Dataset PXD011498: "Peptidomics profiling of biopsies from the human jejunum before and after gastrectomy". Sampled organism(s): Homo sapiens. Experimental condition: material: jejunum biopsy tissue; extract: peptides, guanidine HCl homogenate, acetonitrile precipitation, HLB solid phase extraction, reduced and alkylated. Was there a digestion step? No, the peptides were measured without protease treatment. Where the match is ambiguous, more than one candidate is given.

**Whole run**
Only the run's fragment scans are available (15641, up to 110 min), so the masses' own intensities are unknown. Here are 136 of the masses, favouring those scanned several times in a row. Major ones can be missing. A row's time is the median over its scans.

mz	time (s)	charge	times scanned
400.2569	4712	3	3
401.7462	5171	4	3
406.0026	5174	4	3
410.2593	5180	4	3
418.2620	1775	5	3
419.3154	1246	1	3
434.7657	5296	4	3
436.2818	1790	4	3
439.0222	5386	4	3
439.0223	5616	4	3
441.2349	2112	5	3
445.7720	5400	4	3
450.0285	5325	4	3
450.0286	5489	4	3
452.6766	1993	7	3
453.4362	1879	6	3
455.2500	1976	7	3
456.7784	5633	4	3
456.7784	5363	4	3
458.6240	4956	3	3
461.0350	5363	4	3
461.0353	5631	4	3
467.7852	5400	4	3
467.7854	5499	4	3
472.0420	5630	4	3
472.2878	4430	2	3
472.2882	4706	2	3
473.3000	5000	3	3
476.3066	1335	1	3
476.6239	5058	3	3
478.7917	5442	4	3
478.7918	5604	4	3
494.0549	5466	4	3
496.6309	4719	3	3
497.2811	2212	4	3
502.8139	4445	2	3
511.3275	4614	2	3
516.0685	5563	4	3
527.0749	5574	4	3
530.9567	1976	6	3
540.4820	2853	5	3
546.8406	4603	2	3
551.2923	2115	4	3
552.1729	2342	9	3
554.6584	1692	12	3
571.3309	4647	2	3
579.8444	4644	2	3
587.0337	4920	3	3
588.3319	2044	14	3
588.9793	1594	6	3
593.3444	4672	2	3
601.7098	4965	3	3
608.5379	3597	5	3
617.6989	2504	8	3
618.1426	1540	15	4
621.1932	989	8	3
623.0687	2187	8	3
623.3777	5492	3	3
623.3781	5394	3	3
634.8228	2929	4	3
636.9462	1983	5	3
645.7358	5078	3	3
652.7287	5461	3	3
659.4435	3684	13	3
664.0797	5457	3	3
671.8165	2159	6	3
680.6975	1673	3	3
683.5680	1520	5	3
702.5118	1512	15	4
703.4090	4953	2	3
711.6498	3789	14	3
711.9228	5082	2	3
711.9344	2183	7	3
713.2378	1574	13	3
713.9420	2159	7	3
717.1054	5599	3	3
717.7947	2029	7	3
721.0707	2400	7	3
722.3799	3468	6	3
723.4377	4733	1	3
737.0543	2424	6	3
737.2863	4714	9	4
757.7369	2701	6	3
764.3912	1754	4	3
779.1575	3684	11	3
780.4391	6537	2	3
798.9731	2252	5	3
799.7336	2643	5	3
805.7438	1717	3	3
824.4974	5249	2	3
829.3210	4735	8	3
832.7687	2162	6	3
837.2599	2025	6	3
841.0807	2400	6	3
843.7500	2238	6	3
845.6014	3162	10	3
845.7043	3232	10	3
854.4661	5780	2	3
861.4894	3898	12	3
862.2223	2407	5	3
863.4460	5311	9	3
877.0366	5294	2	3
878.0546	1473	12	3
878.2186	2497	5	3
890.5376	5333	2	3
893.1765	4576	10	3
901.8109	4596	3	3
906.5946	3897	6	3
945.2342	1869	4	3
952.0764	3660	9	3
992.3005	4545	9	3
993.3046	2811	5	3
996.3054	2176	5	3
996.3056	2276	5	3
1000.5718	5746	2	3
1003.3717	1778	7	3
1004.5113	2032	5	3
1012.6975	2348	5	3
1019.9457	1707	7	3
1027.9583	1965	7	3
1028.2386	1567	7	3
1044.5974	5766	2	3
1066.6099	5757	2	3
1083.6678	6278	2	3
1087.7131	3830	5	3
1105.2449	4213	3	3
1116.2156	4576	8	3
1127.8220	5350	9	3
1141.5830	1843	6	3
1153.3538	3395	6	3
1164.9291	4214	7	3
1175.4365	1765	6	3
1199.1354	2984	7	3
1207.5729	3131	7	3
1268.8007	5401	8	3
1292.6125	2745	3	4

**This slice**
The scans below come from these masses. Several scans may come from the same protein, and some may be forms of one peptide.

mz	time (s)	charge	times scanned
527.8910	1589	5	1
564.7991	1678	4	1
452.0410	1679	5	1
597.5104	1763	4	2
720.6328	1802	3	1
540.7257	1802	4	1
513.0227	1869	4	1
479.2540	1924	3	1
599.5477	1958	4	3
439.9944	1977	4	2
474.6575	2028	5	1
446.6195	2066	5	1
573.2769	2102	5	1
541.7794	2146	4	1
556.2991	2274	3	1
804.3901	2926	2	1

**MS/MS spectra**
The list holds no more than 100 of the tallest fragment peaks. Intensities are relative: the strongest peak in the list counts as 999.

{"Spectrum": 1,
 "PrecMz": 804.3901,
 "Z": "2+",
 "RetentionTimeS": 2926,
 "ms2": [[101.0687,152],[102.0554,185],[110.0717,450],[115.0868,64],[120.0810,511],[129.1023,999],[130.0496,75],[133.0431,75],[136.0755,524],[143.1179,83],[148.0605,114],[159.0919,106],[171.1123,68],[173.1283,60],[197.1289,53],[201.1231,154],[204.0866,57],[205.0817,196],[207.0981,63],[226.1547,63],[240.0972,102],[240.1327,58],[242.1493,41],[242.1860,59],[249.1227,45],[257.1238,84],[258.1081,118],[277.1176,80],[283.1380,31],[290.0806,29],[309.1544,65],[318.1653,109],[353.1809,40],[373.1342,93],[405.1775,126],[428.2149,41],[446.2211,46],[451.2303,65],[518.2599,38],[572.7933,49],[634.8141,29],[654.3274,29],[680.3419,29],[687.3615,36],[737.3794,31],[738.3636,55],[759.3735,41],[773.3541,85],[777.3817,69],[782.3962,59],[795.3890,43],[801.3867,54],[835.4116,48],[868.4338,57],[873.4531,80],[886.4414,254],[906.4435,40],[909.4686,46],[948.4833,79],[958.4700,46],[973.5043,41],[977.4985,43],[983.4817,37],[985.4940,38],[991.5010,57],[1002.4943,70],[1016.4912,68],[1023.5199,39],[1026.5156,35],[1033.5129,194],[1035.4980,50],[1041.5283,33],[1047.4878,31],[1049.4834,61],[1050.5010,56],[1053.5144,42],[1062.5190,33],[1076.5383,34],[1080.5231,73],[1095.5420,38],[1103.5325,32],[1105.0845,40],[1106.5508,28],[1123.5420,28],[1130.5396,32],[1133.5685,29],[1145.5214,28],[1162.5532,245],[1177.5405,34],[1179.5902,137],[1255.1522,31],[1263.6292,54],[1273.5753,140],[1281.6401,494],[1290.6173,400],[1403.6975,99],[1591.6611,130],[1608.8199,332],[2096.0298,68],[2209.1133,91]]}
Putative peptide: IKQNC(cam)ELFEQLGE
Posterior probability: 0.99
Competing matches: none
Source protein: Albumin (ALB, P02768)
Explained peaks:
* 148.06 = y1
* 205.08 = y2
* 318.17 = y3
* 446.22 = y4
* 835.41 = y7
* 242.19 = b2
* 773.35 = b6
* 886.44 = b7
* 1033.51 = b8
* 1162.55 = b9
* 1290.62 = b10
* 1403.70 = b11
* 130.05 = y1-H2O
* 428.21 = y4-H2O
* 868.43 = b7-H2O
* 1016.49 = b8-NH3
* 1145.52 = b9-NH3
* 1273.58 = b10-NH3
* 795.39 = precursor-H2O^2
* 405.18 = int. FEQ
* 518.26 = int. LFEQ
* 102.06 = imm E
* 120.08 = imm F
* 133.04 = imm C(cam)

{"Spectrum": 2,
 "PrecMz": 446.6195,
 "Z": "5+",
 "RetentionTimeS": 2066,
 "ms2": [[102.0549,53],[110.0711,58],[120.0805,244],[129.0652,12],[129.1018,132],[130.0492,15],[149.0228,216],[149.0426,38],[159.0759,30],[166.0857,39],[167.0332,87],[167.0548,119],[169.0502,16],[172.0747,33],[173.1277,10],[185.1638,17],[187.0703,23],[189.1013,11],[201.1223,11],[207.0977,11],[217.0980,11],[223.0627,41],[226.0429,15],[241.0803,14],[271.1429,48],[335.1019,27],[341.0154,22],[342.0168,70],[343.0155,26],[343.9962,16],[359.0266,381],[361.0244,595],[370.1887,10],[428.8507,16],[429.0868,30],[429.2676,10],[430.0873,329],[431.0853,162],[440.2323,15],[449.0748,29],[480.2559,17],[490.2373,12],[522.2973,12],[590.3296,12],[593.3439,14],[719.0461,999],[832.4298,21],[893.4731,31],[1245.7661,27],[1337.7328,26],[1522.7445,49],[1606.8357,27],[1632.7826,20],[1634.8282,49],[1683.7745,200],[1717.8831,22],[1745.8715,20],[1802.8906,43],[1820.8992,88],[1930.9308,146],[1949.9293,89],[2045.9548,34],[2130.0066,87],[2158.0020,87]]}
Putative peptide: DAHKSEVAHRFKDLGEENF
Posterior probability: 0.90
Competing matches: none
Source protein: Albumin (ALB, P02768)
Explained peaks:
* 166.09 = y1
* 187.07 = b2
* 1634.83 = b14
* 1820.90 = b16
* 1949.93 = b17
* 1802.89 = b16-H2O
* 2045.95 = b18-H2O
* 159.08 = a2
* 1606.84 = a14
* 102.05 = imm E
* 110.07 = imm H
* 120.08 = imm F

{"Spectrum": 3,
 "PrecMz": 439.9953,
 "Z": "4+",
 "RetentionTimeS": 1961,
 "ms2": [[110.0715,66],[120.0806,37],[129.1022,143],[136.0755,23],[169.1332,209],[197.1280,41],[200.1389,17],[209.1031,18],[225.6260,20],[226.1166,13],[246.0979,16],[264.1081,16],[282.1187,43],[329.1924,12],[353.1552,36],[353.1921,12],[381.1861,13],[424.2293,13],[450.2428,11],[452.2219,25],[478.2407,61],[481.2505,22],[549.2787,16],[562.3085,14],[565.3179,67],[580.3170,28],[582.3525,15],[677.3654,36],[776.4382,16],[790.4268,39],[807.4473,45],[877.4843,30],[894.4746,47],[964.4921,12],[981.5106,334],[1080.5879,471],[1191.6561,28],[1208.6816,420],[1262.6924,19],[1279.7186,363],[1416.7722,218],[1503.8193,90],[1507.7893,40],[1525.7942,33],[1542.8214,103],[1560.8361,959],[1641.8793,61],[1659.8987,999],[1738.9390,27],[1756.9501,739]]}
Putative peptide: PVGSHAKVSSPQPRGPR
Posterior probability: 0.99
Competing matches: none
Source protein: Gastric inhibitory polypeptide (GIP, P09681)
Explained peaks:
* 329.19 = y3
* 582.35 = y5
* 807.45 = y7
* 894.47 = y8
* 981.51 = y9
* 1080.59 = y10
* 1208.68 = y11
* 1279.72 = y12
* 1416.77 = y13
* 1503.82 = y14
* 1560.84 = y15
* 1659.90 = y16
* 197.13 = b2
* 478.24 = b5
* 549.28 = b6
* 677.37 = b7
* 776.44 = b8
* 565.32 = y5-NH3
* 790.43 = y7-NH3
* 964.49 = y9-NH3
* 1191.66 = y11-NH3
* 1262.69 = y12-NH3
* 1542.82 = y15-H2O
* 1641.88 = y16-H2O
* 169.13 = a2
* 450.24 = a5
* 1756.95 = precursor
* 200.14 = int. AK
* 209.10 = int. HA
* 226.12 = int. PQ
* 264.11 = int. GSH-H2O
* 282.12 = int. GSH
* 353.16 = int. GSHA
* 381.19 = int. VGSH
* 424.23 = int. SHAK
* 110.07 = imm H

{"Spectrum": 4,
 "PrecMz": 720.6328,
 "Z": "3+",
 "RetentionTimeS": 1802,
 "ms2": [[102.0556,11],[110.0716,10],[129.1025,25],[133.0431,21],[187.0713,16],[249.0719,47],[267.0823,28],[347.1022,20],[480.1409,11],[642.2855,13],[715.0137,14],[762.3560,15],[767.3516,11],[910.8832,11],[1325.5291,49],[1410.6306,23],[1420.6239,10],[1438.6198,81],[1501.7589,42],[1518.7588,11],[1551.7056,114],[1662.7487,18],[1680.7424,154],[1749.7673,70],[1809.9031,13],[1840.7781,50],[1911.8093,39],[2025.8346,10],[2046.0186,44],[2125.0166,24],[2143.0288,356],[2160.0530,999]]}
Putative peptide: TKVHTEC(cam)C(cam)HGDLLEC(cam)ADD
Posterior probability: 0.90
Competing matches: none
Source protein: Albumin (ALB, P02768)
Explained peaks:
* 249.07 = y2
* 480.14 = y4
* 1325.53 = b11
* 1438.62 = b12
* 1551.71 = b13
* 1680.74 = b14
* 1840.78 = b15
* 1911.81 = b16
* 1420.62 = b12-H2O
* 767.35 = b13-H2O^2
* 1662.75 = b14-H2O
* 1410.63 = a12
* 347.10 = int. C(cam)AD
* 102.06 = imm E
* 110.07 = imm H
* 133.04 = imm C(cam)

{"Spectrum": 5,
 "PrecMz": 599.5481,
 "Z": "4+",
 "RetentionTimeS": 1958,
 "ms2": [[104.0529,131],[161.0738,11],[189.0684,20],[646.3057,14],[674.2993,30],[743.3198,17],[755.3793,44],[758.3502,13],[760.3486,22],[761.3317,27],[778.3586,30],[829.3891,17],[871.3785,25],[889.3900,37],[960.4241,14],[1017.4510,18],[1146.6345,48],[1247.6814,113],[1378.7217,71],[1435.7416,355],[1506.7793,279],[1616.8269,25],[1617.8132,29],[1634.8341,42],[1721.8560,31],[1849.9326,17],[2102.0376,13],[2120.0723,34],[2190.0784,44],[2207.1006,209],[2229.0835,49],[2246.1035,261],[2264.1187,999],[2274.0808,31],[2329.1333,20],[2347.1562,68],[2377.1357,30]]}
Putative peptide: MGSNRGASQAGMTGYGRPRQIIS
Posterior probability: 0.99
Competing matches: none
Source protein: Transgelin (TAGLN, Q01995)
Explained peaks:
* 1146.63 = y10
* 1247.68 = y11
* 1378.72 = y12
* 1435.74 = y13
* 1506.78 = y14
* 1634.83 = y15
* 1721.86 = y16
* 1849.93 = y18
* 2120.07 = y20
* 2207.10 = y21
* 2264.12 = y22
* 755.38 = y22^3
* 189.07 = b2
* 674.30 = b7
* 761.33 = b8
* 889.39 = b9
* 960.42 = b10
* 1017.45 = b11
* 1616.83 = y15-H2O
* 1617.81 = y15-NH3
* 2190.08 = y21-NH3
* 2246.10 = y22-H2O
* 743.32 = b8-H2O
* 871.38 = b9-H2O
* 161.07 = a2
* 646.31 = a7
* 104.05 = imm M

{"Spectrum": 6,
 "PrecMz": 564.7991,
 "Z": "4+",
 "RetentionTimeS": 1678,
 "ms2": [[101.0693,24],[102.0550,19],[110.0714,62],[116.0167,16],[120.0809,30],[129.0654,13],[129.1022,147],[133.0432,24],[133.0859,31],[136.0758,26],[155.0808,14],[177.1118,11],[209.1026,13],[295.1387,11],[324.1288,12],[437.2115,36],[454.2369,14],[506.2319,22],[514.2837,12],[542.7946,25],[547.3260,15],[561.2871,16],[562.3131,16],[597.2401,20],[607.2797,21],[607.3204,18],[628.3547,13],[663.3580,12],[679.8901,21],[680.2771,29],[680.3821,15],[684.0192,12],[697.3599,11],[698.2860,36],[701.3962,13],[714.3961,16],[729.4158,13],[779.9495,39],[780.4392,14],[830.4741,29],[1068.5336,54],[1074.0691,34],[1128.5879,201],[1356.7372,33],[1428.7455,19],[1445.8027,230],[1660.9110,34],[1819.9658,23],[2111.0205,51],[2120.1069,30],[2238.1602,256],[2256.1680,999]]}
Putative peptide: HADIC(cam)TLSEKERQIKKQTA
Posterior probability: 0.90
Competing matches: none
Source protein: Albumin (ALB, P02768)
Explained peaks:
* 679.89 = y11^2
* 1445.80 = y12
* 779.95 = y13^2
* 830.47 = y14^2
* 1819.97 = y15
* 607.32 = y15^3
* 209.10 = b2
* 324.13 = b3
* 437.21 = b4
* 597.24 = b5
* 698.29 = b6
* 561.29 = b14^3
* 714.40 = y12-H2O^2
* 680.28 = b6-H2O
* 1128.59 = precursor^2
* 2256.17 = precursor
* 101.07 = imm Q
* 102.06 = imm E
* 110.07 = imm H
* 133.04 = imm C(cam)

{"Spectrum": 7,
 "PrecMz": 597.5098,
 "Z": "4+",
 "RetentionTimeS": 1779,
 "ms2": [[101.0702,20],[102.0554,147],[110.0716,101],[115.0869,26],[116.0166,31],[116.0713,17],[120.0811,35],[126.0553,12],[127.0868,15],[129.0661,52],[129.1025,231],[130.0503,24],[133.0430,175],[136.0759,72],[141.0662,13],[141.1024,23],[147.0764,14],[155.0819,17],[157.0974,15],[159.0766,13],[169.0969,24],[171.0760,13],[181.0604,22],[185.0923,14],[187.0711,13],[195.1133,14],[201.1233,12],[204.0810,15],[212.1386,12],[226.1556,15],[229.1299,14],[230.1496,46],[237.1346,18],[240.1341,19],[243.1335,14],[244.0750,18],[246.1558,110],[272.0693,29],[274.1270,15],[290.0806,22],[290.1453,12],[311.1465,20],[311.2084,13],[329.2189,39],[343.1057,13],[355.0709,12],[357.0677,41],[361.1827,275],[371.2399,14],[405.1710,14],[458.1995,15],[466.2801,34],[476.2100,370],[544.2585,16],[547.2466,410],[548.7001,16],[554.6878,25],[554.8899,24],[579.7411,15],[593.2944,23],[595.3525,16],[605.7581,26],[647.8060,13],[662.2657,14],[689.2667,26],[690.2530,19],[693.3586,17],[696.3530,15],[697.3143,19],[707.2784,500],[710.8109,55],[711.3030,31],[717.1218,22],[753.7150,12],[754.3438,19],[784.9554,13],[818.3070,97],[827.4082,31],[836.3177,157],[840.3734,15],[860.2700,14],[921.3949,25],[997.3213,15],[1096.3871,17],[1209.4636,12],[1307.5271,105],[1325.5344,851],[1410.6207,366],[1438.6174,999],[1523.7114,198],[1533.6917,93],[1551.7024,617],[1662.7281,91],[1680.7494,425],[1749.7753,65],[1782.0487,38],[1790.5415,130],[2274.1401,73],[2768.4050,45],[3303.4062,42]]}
Against scan 4, the neutral mass is about 227.13 Da heavier. The peaks in common include that scan's b11, b12, b13 and b14. Moved by the same mass: scan 4's y2 to 476.21 (y4 here), y4 to 707.28 (y6 here).
Putative peptide: TKVHTEC(cam)C(cam)HGDLLEC(cam)ADDRA
Posterior probability: 0.99
Competing matches: none
Source protein: Albumin (ALB, P02768)
Explained peaks:
* 246.16 = y2
* 361.18 = y3
* 476.21 = y4
* 547.25 = y5
* 274.13 = y5^2
* 707.28 = y6
* 836.32 = y7
* 230.15 = b2
* 329.22 = b3
* 466.28 = b4
* 605.76 = b10^2
* 1325.53 = b11
* 1438.62 = b12
* 1551.70 = b13
* 1680.75 = b14
* 229.13 = y2-NH3
* 458.20 = y4-H2O
* 689.27 = y6-H2O
* 690.25 = y6-NH3
* 818.31 = y7-H2O
* 212.14 = b2-H2O
* 311.21 = b3-H2O
* 1307.53 = b11-H2O
* 710.81 = b12-H2O^2
* 711.30 = b12-NH3^2
* 1533.69 = b13-H2O
* 1662.73 = b14-H2O
* 1410.62 = a12
* 1523.71 = a13
* 159.08 = int. AD-CO
* 187.07 = int. AD
* 237.13 = int. VH
* 243.13 = int. LE
* 272.07 = int. EC(cam)-H2O
* 290.08 = int. EC(cam)
* 102.06 = imm E
* 110.07 = imm H
* 133.04 = imm C(cam)

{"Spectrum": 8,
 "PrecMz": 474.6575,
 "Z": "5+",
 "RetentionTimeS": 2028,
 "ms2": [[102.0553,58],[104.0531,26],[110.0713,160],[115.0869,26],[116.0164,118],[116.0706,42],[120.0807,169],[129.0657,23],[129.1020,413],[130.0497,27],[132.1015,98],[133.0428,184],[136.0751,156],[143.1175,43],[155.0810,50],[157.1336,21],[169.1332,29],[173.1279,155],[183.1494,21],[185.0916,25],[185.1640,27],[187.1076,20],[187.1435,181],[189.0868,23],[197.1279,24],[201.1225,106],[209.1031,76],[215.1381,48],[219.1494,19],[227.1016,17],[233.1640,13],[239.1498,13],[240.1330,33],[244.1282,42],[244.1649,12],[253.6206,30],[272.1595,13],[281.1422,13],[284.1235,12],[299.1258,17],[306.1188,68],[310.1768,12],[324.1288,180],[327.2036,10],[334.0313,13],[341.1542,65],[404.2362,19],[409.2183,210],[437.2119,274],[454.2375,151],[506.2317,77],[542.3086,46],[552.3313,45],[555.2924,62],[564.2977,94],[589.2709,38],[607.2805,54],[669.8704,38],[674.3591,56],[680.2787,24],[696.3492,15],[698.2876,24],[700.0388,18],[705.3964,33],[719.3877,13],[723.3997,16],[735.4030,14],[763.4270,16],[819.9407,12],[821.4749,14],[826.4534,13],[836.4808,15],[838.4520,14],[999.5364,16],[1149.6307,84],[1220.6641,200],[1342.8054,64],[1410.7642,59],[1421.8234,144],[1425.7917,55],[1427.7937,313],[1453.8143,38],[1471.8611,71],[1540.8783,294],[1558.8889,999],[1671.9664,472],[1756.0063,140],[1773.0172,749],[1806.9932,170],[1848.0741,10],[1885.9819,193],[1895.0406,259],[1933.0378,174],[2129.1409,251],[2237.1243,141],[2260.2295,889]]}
Compared with scan 6, this peptide measures about 113.08 Da heavier. The peaks in common include scan 6's b2, b3, b4 and b6. Moved by the same mass, divided by the ion's charge: that scan's y12 to 1558.89 (y13 here), y13^2 to 836.48 (y14^2 here), y15 to 1933.04 (y16 here).
Putative peptide: HADIC(cam)TLSEKERQIKKQTAL
Posterior probability: 0.90
Competing matches: none
Source protein: Albumin (ALB, P02768)
Explained peaks:
* 132.10 = y1
* 1342.81 = y11
* 1471.86 = y12
* 1558.89 = y13
* 1671.97 = y14
* 836.48 = y14^2
* 1773.02 = y15
* 1933.04 = y16
* 209.10 = b2
* 324.13 = b3
* 437.21 = b4
* 299.13 = b5^2
* 698.29 = b6
* 272.16 = y5-NH3^2
* 1540.88 = y13-H2O
* 1756.01 = y15-NH3
* 306.12 = b3-H2O
* 680.28 = b6-H2O
* 409.22 = a4
* 102.06 = imm E
* 110.07 = imm H
* 133.04 = imm C(cam)

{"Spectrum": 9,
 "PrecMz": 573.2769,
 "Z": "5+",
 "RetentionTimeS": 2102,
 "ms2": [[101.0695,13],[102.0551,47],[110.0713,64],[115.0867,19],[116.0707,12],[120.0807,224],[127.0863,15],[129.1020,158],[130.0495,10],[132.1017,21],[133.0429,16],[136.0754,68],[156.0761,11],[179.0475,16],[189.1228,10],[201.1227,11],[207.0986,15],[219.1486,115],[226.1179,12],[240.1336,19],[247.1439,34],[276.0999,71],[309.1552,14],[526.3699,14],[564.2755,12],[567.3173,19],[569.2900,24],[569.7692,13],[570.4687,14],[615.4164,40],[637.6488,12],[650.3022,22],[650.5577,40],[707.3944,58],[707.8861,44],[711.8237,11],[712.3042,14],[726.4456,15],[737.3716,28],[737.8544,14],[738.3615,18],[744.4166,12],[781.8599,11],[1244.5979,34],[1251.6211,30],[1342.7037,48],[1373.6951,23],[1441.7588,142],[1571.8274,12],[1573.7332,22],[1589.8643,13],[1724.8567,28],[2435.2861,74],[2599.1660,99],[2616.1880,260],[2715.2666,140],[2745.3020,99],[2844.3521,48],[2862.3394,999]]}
Putative peptide: FVEKC(cam)C(cam)KADDKETC(cam)FAEEGKKLVA
Posterior probability: 0.90
Competing matches: none
Source protein: Albumin (ALB, P02768)
Explained peaks:
* 189.12 = y2
* 615.42 = y6
* 1251.62 = y11
* 1724.86 = y15
* 637.65 = y17^3
* 2616.19 = y22
* 2715.27 = y23
* 247.14 = b2
* 726.45 = y7-H2O
* 2599.17 = y22-NH3
* 219.15 = a2
* 2862.34 = precursor
* 102.06 = imm E
* 120.08 = imm F
* 133.04 = imm C(cam)

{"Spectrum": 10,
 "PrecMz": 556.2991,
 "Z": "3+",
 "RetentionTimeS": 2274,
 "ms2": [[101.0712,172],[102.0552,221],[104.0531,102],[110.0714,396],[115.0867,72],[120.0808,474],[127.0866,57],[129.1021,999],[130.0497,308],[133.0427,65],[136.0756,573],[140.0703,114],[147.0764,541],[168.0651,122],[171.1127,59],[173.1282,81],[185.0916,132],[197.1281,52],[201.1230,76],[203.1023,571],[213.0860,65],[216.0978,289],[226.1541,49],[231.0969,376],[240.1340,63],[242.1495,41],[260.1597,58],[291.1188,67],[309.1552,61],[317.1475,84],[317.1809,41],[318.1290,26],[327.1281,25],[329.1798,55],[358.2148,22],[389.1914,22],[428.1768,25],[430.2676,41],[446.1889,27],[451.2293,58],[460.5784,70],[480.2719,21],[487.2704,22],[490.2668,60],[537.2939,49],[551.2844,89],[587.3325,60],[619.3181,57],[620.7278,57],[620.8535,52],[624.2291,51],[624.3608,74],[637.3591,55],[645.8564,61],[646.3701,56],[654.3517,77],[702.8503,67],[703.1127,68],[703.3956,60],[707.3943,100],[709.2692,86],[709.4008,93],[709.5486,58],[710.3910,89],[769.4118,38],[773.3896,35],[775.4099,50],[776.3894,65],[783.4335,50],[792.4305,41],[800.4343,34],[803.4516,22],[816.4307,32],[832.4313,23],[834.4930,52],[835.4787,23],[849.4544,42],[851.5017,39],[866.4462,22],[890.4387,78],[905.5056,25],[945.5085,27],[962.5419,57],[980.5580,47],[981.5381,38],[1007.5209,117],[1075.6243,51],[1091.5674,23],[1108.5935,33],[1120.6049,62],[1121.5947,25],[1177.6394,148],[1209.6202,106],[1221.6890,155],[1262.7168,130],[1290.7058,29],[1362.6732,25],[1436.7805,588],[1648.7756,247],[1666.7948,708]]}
Putative peptide: TESQLQEGKHVIGLQ
Posterior probability: 0.99
Competing matches: none
Source protein: Transgelin (TAGLN, Q01995)
Explained peaks:
* 147.08 = y1
* 260.16 = y2
* 317.18 = y3
* 430.27 = y4
* 851.50 = y8
* 980.56 = y9
* 1108.59 = y10
* 1221.69 = y11
* 1436.78 = y13
* 231.10 = b2
* 318.13 = b3
* 446.19 = b4
* 619.32 = b11^2
* 130.05 = y1-NH3
* 242.15 = y2-H2O
* 834.49 = y8-NH3
* 962.54 = y9-H2O
* 1091.57 = y10-NH3
* 710.39 = y13-NH3^2
* 213.09 = b2-H2O
* 428.18 = b4-H2O
* 203.10 = a2
* 329.18 = int. SQL
* 101.07 = imm Q
* 102.06 = imm E
* 110.07 = imm H

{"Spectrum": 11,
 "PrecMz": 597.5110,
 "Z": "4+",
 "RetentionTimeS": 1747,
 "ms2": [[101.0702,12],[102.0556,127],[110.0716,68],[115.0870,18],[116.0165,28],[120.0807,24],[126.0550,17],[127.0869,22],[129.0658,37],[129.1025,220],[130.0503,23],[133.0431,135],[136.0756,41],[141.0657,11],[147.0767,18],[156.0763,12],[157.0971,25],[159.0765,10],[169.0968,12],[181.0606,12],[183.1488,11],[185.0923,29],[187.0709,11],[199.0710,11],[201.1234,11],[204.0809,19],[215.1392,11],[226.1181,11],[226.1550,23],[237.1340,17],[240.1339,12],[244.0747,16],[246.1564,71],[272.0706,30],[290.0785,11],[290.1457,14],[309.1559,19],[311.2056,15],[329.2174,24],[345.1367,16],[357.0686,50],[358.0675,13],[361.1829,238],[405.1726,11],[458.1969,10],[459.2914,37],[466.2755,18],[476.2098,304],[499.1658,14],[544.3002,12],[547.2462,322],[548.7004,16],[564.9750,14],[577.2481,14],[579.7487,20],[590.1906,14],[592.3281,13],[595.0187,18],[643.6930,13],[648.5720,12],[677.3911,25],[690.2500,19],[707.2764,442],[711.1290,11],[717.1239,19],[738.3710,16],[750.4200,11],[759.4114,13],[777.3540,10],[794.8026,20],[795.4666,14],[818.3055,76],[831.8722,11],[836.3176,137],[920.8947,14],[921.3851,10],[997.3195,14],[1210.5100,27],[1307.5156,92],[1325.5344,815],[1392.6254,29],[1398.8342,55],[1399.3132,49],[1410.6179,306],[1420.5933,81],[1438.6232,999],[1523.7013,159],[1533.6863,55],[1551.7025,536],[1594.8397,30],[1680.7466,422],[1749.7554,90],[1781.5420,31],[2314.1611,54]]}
The same precursor as scan 7. Shared peaks include that scan's b13, b14, y2, y3, y4, y5, y6 and y7.
Putative peptide: TKVHTEC(cam)C(cam)HGDLLEC(cam)ADDRA
Posterior probability: 0.99
Competing matches: none
Source protein: Albumin (ALB, P02768)
Explained peaks:
* 246.16 = y2
* 361.18 = y3
* 476.21 = y4
* 547.25 = y5
* 707.28 = y6
* 836.32 = y7
* 329.22 = b3
* 466.28 = b4
* 577.25 = b9^2
* 1210.51 = b10
* 1325.53 = b11
* 1438.62 = b12
* 1551.70 = b13
* 1680.75 = b14
* 920.89 = b15^2
* 458.20 = y4-H2O
* 690.25 = y6-NH3
* 345.14 = y6-H2O^2
* 818.31 = y7-H2O
* 311.21 = b3-H2O
* 1307.52 = b11-H2O
* 1533.69 = b13-H2O
* 831.87 = b14-H2O^2
* 1410.62 = a12
* 1523.70 = a13
* 159.08 = int. AD-CO
* 187.07 = int. AD
* 237.13 = int. VH
* 272.07 = int. EC(cam)-H2O
* 290.08 = int. EC(cam)
* 102.06 = imm E
* 110.07 = imm H
* 133.04 = imm C(cam)

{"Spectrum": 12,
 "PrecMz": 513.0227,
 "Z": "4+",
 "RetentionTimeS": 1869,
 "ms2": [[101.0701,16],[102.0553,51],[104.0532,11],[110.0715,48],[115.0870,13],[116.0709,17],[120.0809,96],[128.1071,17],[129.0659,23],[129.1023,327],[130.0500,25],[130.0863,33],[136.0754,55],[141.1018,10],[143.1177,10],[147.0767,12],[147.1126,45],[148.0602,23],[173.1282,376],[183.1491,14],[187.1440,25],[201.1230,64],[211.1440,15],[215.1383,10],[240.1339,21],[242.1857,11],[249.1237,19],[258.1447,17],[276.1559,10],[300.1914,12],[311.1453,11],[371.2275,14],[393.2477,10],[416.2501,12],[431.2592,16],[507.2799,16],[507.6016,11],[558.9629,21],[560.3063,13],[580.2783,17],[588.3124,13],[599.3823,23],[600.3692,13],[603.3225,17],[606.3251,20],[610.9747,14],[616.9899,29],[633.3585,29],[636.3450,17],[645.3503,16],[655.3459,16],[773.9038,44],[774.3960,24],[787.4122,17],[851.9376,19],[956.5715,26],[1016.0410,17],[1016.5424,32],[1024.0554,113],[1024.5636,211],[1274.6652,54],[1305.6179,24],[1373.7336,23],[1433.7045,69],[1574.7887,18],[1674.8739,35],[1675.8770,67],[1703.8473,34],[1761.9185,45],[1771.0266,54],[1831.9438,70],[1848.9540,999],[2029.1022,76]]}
Putative peptide: SISSKLKEC(cam)C(cam)EKPLLEK
Posterior probability: 0.99
Competing matches: none
Source protein: Albumin (ALB, P02768)
Explained peaks:
* 147.11 = y1
* 276.16 = y2
* 599.38 = y5
* 300.19 = y5^2
* 1016.54 = y8
* 1305.62 = y10
* 1433.70 = y11
* 773.90 = y12^2
* 1674.87 = y13
* 558.96 = y13^3
* 1761.92 = y14
* 1848.95 = y15
* 616.99 = y15^3
* 201.12 = b2
* 129.10 = y1-H2O
* 130.09 = y1-NH3
* 258.14 = y2-H2O
* 371.23 = y3-H2O
* 580.28 = y9-NH3^2
* 1831.94 = y15-NH3
* 173.13 = a2
* 183.15 = int. PL-CO
* 211.14 = int. PL
* 242.19 = int. KL
* 416.25 = int. ISSK
* 102.06 = imm E
* 1675.88 = y13 isotope

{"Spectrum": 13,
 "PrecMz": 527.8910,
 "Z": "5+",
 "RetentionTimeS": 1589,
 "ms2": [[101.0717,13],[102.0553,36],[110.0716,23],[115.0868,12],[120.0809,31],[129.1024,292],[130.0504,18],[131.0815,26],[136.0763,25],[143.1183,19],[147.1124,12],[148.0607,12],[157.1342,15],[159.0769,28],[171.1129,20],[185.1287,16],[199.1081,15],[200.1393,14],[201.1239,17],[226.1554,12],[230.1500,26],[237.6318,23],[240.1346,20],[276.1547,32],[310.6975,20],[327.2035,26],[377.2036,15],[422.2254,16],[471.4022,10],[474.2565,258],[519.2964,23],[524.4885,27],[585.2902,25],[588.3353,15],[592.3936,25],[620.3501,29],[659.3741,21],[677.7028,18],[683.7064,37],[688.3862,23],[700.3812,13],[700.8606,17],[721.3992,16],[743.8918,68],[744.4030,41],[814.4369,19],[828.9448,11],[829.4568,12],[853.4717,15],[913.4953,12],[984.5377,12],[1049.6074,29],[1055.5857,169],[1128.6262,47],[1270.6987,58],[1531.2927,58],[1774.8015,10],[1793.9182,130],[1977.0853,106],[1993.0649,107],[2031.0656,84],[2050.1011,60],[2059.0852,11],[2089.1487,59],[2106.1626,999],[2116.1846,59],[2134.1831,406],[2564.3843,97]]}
Putative peptide: ASFDKAKLKKTETQEKNTLPTKE
Posterior probability: 0.90
Competing matches: none
Source protein: Thymosin beta-10 (TMSB10, P63313)
Explained peaks:
* 148.06 = y1
* 276.15 = y2
* 377.20 = y3
* 474.26 = y4
* 237.63 = y4^2
* 688.39 = y6
* 2564.38 = y22
* 159.08 = b2
* 853.47 = b15^2
* 683.71 = b18^3
* 721.40 = b19^3
* 130.05 = y1-H2O
* 913.50 = y8-NH3
* 2031.07 = b18-H2O
* 131.08 = a2
* 524.49 = precursor-NH3^5
* 101.07 = imm Q
* 102.06 = imm E
* 120.08 = imm F

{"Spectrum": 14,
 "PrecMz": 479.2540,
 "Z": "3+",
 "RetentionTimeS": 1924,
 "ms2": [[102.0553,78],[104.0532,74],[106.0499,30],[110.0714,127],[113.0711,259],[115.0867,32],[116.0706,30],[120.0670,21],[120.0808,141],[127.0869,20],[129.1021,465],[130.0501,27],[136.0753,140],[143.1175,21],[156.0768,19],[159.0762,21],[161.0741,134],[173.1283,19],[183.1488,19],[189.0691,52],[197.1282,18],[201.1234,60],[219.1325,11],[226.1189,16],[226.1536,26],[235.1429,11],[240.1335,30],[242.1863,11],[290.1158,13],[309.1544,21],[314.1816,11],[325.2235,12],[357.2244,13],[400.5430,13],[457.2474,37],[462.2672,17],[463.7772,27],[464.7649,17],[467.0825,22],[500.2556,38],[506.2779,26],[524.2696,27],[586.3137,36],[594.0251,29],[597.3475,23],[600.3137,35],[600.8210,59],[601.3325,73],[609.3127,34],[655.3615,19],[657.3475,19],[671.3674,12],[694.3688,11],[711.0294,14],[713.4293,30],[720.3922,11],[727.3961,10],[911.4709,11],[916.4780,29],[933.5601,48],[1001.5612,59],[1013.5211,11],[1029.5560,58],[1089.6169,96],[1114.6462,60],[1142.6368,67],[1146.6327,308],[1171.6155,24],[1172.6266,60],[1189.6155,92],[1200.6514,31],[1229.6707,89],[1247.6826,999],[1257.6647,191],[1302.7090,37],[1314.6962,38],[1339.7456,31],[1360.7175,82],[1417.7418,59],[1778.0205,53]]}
Putative peptide: GMTGYGRPRQIIS
Posterior probability: 0.99
Competing matches: none
Source protein: Transgelin (TAGLN, Q01995)
Explained peaks:
* 106.05 = y1
* 219.13 = y2
* 713.43 = y6
* 357.22 = y6^2
* 463.78 = y8^2
* 1089.62 = y9
* 1146.63 = y10
* 1247.68 = y11
* 189.07 = b2
* 290.12 = b3
* 609.31 = b11^2
* 201.12 = y2-H2O
* 1229.67 = y11-H2O
* 1360.72 = y12-H2O
* 600.31 = b11-H2O^2
* 657.35 = b12-NH3^2
* 161.07 = a2
* 159.08 = int. TG
* 104.05 = imm M
* 136.08 = imm Y

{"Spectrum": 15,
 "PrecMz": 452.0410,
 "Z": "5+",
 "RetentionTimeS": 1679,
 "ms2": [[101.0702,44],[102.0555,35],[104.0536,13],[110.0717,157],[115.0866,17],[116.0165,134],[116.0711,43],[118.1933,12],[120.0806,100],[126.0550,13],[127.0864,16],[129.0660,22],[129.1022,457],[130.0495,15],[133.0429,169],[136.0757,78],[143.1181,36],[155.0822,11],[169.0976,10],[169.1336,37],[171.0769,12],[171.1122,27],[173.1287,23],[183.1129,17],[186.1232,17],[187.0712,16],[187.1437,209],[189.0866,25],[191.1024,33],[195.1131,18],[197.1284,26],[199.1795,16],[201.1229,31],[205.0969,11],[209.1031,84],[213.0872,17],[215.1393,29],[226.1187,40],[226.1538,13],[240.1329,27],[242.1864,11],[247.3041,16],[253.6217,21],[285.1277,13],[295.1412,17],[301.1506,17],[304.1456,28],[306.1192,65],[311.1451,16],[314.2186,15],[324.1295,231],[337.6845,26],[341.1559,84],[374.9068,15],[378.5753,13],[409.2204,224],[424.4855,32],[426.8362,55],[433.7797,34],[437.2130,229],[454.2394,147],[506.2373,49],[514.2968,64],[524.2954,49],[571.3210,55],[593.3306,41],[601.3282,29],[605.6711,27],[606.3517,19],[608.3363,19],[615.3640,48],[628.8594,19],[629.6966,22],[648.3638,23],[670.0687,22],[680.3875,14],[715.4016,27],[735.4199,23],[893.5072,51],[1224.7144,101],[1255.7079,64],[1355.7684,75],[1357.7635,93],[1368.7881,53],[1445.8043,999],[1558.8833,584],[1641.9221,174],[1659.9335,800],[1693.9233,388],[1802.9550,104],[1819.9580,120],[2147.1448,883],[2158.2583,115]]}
Same neutral mass as scan 6, in a different charge state and at about the same time. Shared peaks include scan 6's b2, b3, b4, y12 and y15.
Putative peptide: HADIC(cam)TLSEKERQIKKQTA
Posterior probability: 0.90
Competing matches: none
Source protein: Albumin (ALB, P02768)
Explained peaks:
* 191.10 = y2
* 615.36 = y10^2
* 1445.80 = y12
* 1558.88 = y13
* 1659.93 = y14
* 1819.96 = y15
* 209.10 = b2
* 324.13 = b3
* 437.21 = b4
* 301.15 = y3-H2O
* 1641.92 = y14-H2O
* 1802.96 = y15-NH3
* 306.12 = b3-H2O
* 409.22 = a4
* 173.13 = int. LS-CO
* 183.11 = int. LS-H2O
* 187.07 = int. AD
* 187.14 = int. TL-CO
* 197.13 = int. TL-H2O
* 201.12 = int. LS
* 215.14 = int. TL
* 242.19 = int. IK
* 101.07 = imm Q
* 102.06 = imm E
* 110.07 = imm H
* 133.04 = imm C(cam)

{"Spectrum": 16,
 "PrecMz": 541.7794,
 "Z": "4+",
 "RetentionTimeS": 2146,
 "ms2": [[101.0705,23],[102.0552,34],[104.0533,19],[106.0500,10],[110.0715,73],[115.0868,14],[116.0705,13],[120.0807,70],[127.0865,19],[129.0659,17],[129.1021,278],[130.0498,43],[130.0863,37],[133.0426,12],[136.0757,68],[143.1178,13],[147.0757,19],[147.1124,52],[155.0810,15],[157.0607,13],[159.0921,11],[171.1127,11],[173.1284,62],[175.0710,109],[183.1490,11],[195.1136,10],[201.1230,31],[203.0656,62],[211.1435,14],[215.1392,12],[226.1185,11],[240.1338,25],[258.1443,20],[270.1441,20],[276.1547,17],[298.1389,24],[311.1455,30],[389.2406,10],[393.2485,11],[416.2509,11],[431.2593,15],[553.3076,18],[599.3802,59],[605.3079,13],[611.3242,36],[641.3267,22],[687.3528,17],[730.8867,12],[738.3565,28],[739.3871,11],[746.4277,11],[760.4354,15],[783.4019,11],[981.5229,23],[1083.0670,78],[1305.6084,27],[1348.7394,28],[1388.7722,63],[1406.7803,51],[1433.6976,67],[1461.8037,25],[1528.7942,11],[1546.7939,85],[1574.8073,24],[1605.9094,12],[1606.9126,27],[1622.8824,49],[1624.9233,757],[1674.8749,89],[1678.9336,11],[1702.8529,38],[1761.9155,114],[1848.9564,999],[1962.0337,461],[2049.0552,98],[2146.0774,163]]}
Relative to scan 12, the neutral mass is about 115.03 Da heavier. The peaks in common include scan 12's y1, y2, y5, y10, y11, y13, y14 and y15.
Putative peptide: DSISSKLKEC(cam)C(cam)EKPLLEK
Posterior probability: 0.99
Competing matches: none
Source protein: Albumin (ALB, P02768)
Explained peaks:
* 147.11 = y1
* 276.15 = y2
* 389.24 = y3
* 599.38 = y5
* 1305.61 = y10
* 1433.70 = y11
* 1546.79 = y12
* 1674.87 = y13
* 1761.92 = y14
* 1848.96 = y15
* 1962.03 = y16
* 981.52 = y16^2
* 2049.06 = y17
* 203.07 = b2
* 129.10 = y1-H2O
* 130.09 = y1-NH3
* 258.14 = y2-H2O
* 1528.79 = y12-H2O
* 298.14 = b3-H2O
* 175.07 = a2
* 173.13 = int. SI-CO
* 183.15 = int. PL-CO
* 201.12 = int. SI
* 211.14 = int. PL
* 416.25 = int. ISSK
* 102.06 = imm E
* 133.04 = imm C(cam)

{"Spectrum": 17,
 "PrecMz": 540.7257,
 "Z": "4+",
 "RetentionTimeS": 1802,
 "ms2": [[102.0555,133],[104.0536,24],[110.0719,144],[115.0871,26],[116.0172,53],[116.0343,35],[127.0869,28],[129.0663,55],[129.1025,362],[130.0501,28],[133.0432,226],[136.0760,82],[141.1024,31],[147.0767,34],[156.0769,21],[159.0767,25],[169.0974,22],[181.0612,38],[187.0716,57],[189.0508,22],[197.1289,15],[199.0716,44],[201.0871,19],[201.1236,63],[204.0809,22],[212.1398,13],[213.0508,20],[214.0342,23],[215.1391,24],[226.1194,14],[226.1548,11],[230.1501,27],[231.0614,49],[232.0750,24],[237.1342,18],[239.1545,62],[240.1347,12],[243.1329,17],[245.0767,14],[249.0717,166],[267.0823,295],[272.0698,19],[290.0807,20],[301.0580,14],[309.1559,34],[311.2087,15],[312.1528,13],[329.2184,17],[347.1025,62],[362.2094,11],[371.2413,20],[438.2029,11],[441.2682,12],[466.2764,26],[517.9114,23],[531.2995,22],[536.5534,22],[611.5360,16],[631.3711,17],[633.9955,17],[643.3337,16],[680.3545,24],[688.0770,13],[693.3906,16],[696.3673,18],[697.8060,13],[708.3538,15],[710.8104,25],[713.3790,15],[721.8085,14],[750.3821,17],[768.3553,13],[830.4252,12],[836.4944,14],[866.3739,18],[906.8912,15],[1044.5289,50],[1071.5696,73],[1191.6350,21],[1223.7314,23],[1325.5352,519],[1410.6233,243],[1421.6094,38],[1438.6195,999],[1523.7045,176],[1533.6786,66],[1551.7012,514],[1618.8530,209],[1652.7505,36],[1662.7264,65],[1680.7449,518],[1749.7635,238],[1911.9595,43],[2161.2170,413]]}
Same neutral mass as scan 4, at another charge and at about the same time. Shared peaks include scan 4's b11, b12, b13, b14 and y2.
Putative peptide: TKVHTEC(cam)C(cam)HGDLLEC(cam)ADD
Posterior probability: 0.99
Competing matches: none
Source protein: Albumin (ALB, P02768)
Explained peaks:
* 249.07 = y2
* 230.15 = b2
* 329.22 = b3
* 466.28 = b4
* 696.37 = b6
* 1325.54 = b11
* 1438.62 = b12
* 1551.70 = b13
* 517.91 = b13^3
* 1680.74 = b14
* 116.03 = y1-H2O
* 231.06 = y2-H2O
* 212.14 = b2-H2O
* 311.21 = b3-H2O
* 710.81 = b12-H2O^2
* 1662.73 = b14-H2O
* 1410.62 = a12
* 1523.70 = a13
* 1652.75 = a14
* 159.08 = int. AD-CO
* 187.07 = int. AD
* 204.08 = int. C(cam)A-CO
* 215.14 = int. LE-CO
* 232.08 = int. C(cam)A
* 237.13 = int. VH
* 243.13 = int. LE
* 272.07 = int. EC(cam)-H2O
* 290.08 = int. EC(cam)
* 347.10 = int. C(cam)AD
* 102.06 = imm E
* 110.07 = imm H
* 133.04 = imm C(cam)

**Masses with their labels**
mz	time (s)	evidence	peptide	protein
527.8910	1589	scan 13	ASFDKAKLKKTETQEKNTLPTKE	TMSB10
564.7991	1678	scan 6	HADIC(cam)TLSEKERQIKKQTA	ALB
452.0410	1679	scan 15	HADIC(cam)TLSEKERQIKKQTA	ALB
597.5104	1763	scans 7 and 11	TKVHTEC(cam)C(cam)HGDLLEC(cam)ADDRA	ALB
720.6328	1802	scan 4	TKVHTEC(cam)C(cam)HGDLLEC(cam)ADD	ALB
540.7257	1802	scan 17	TKVHTEC(cam)C(cam)HGDLLEC(cam)ADD	ALB
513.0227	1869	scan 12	SISSKLKEC(cam)C(cam)EKPLLEK	ALB
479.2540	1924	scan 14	GMTGYGRPRQIIS	TAGLN
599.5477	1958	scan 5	MGSNRGASQAGMTGYGRPRQIIS	TAGLN
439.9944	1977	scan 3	PVGSHAKVSSPQPRGPR	GIP
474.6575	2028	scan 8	HADIC(cam)TLSEKERQIKKQTAL	ALB
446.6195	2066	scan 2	DAHKSEVAHRFKDLGEENF	ALB
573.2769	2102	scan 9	FVEKC(cam)C(cam)KADDKETC(cam)FAEEGKKLVA	ALB
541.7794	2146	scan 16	DSISSKLKEC(cam)C(cam)EKPLLEK	ALB
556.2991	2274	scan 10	TESQLQEGKHVIGLQ	TAGLN
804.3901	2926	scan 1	IKQNC(cam)ELFEQLGE	ALB

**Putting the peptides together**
- Scans 1, 2, 4, 6, 7, 8, 9, 11, 12, 15, 16 and 17: 9 peptides of Albumin (ALB, P02768). These scans cover residues 25-43, 263-282, 293-310, 412-424, 534-553 and 578-601 of its 609 residues.
- Scans 5, 10 and 14: 3 peptides of Transgelin (TAGLN, Q01995). These scans cover residues 164-201 of its 201 residues.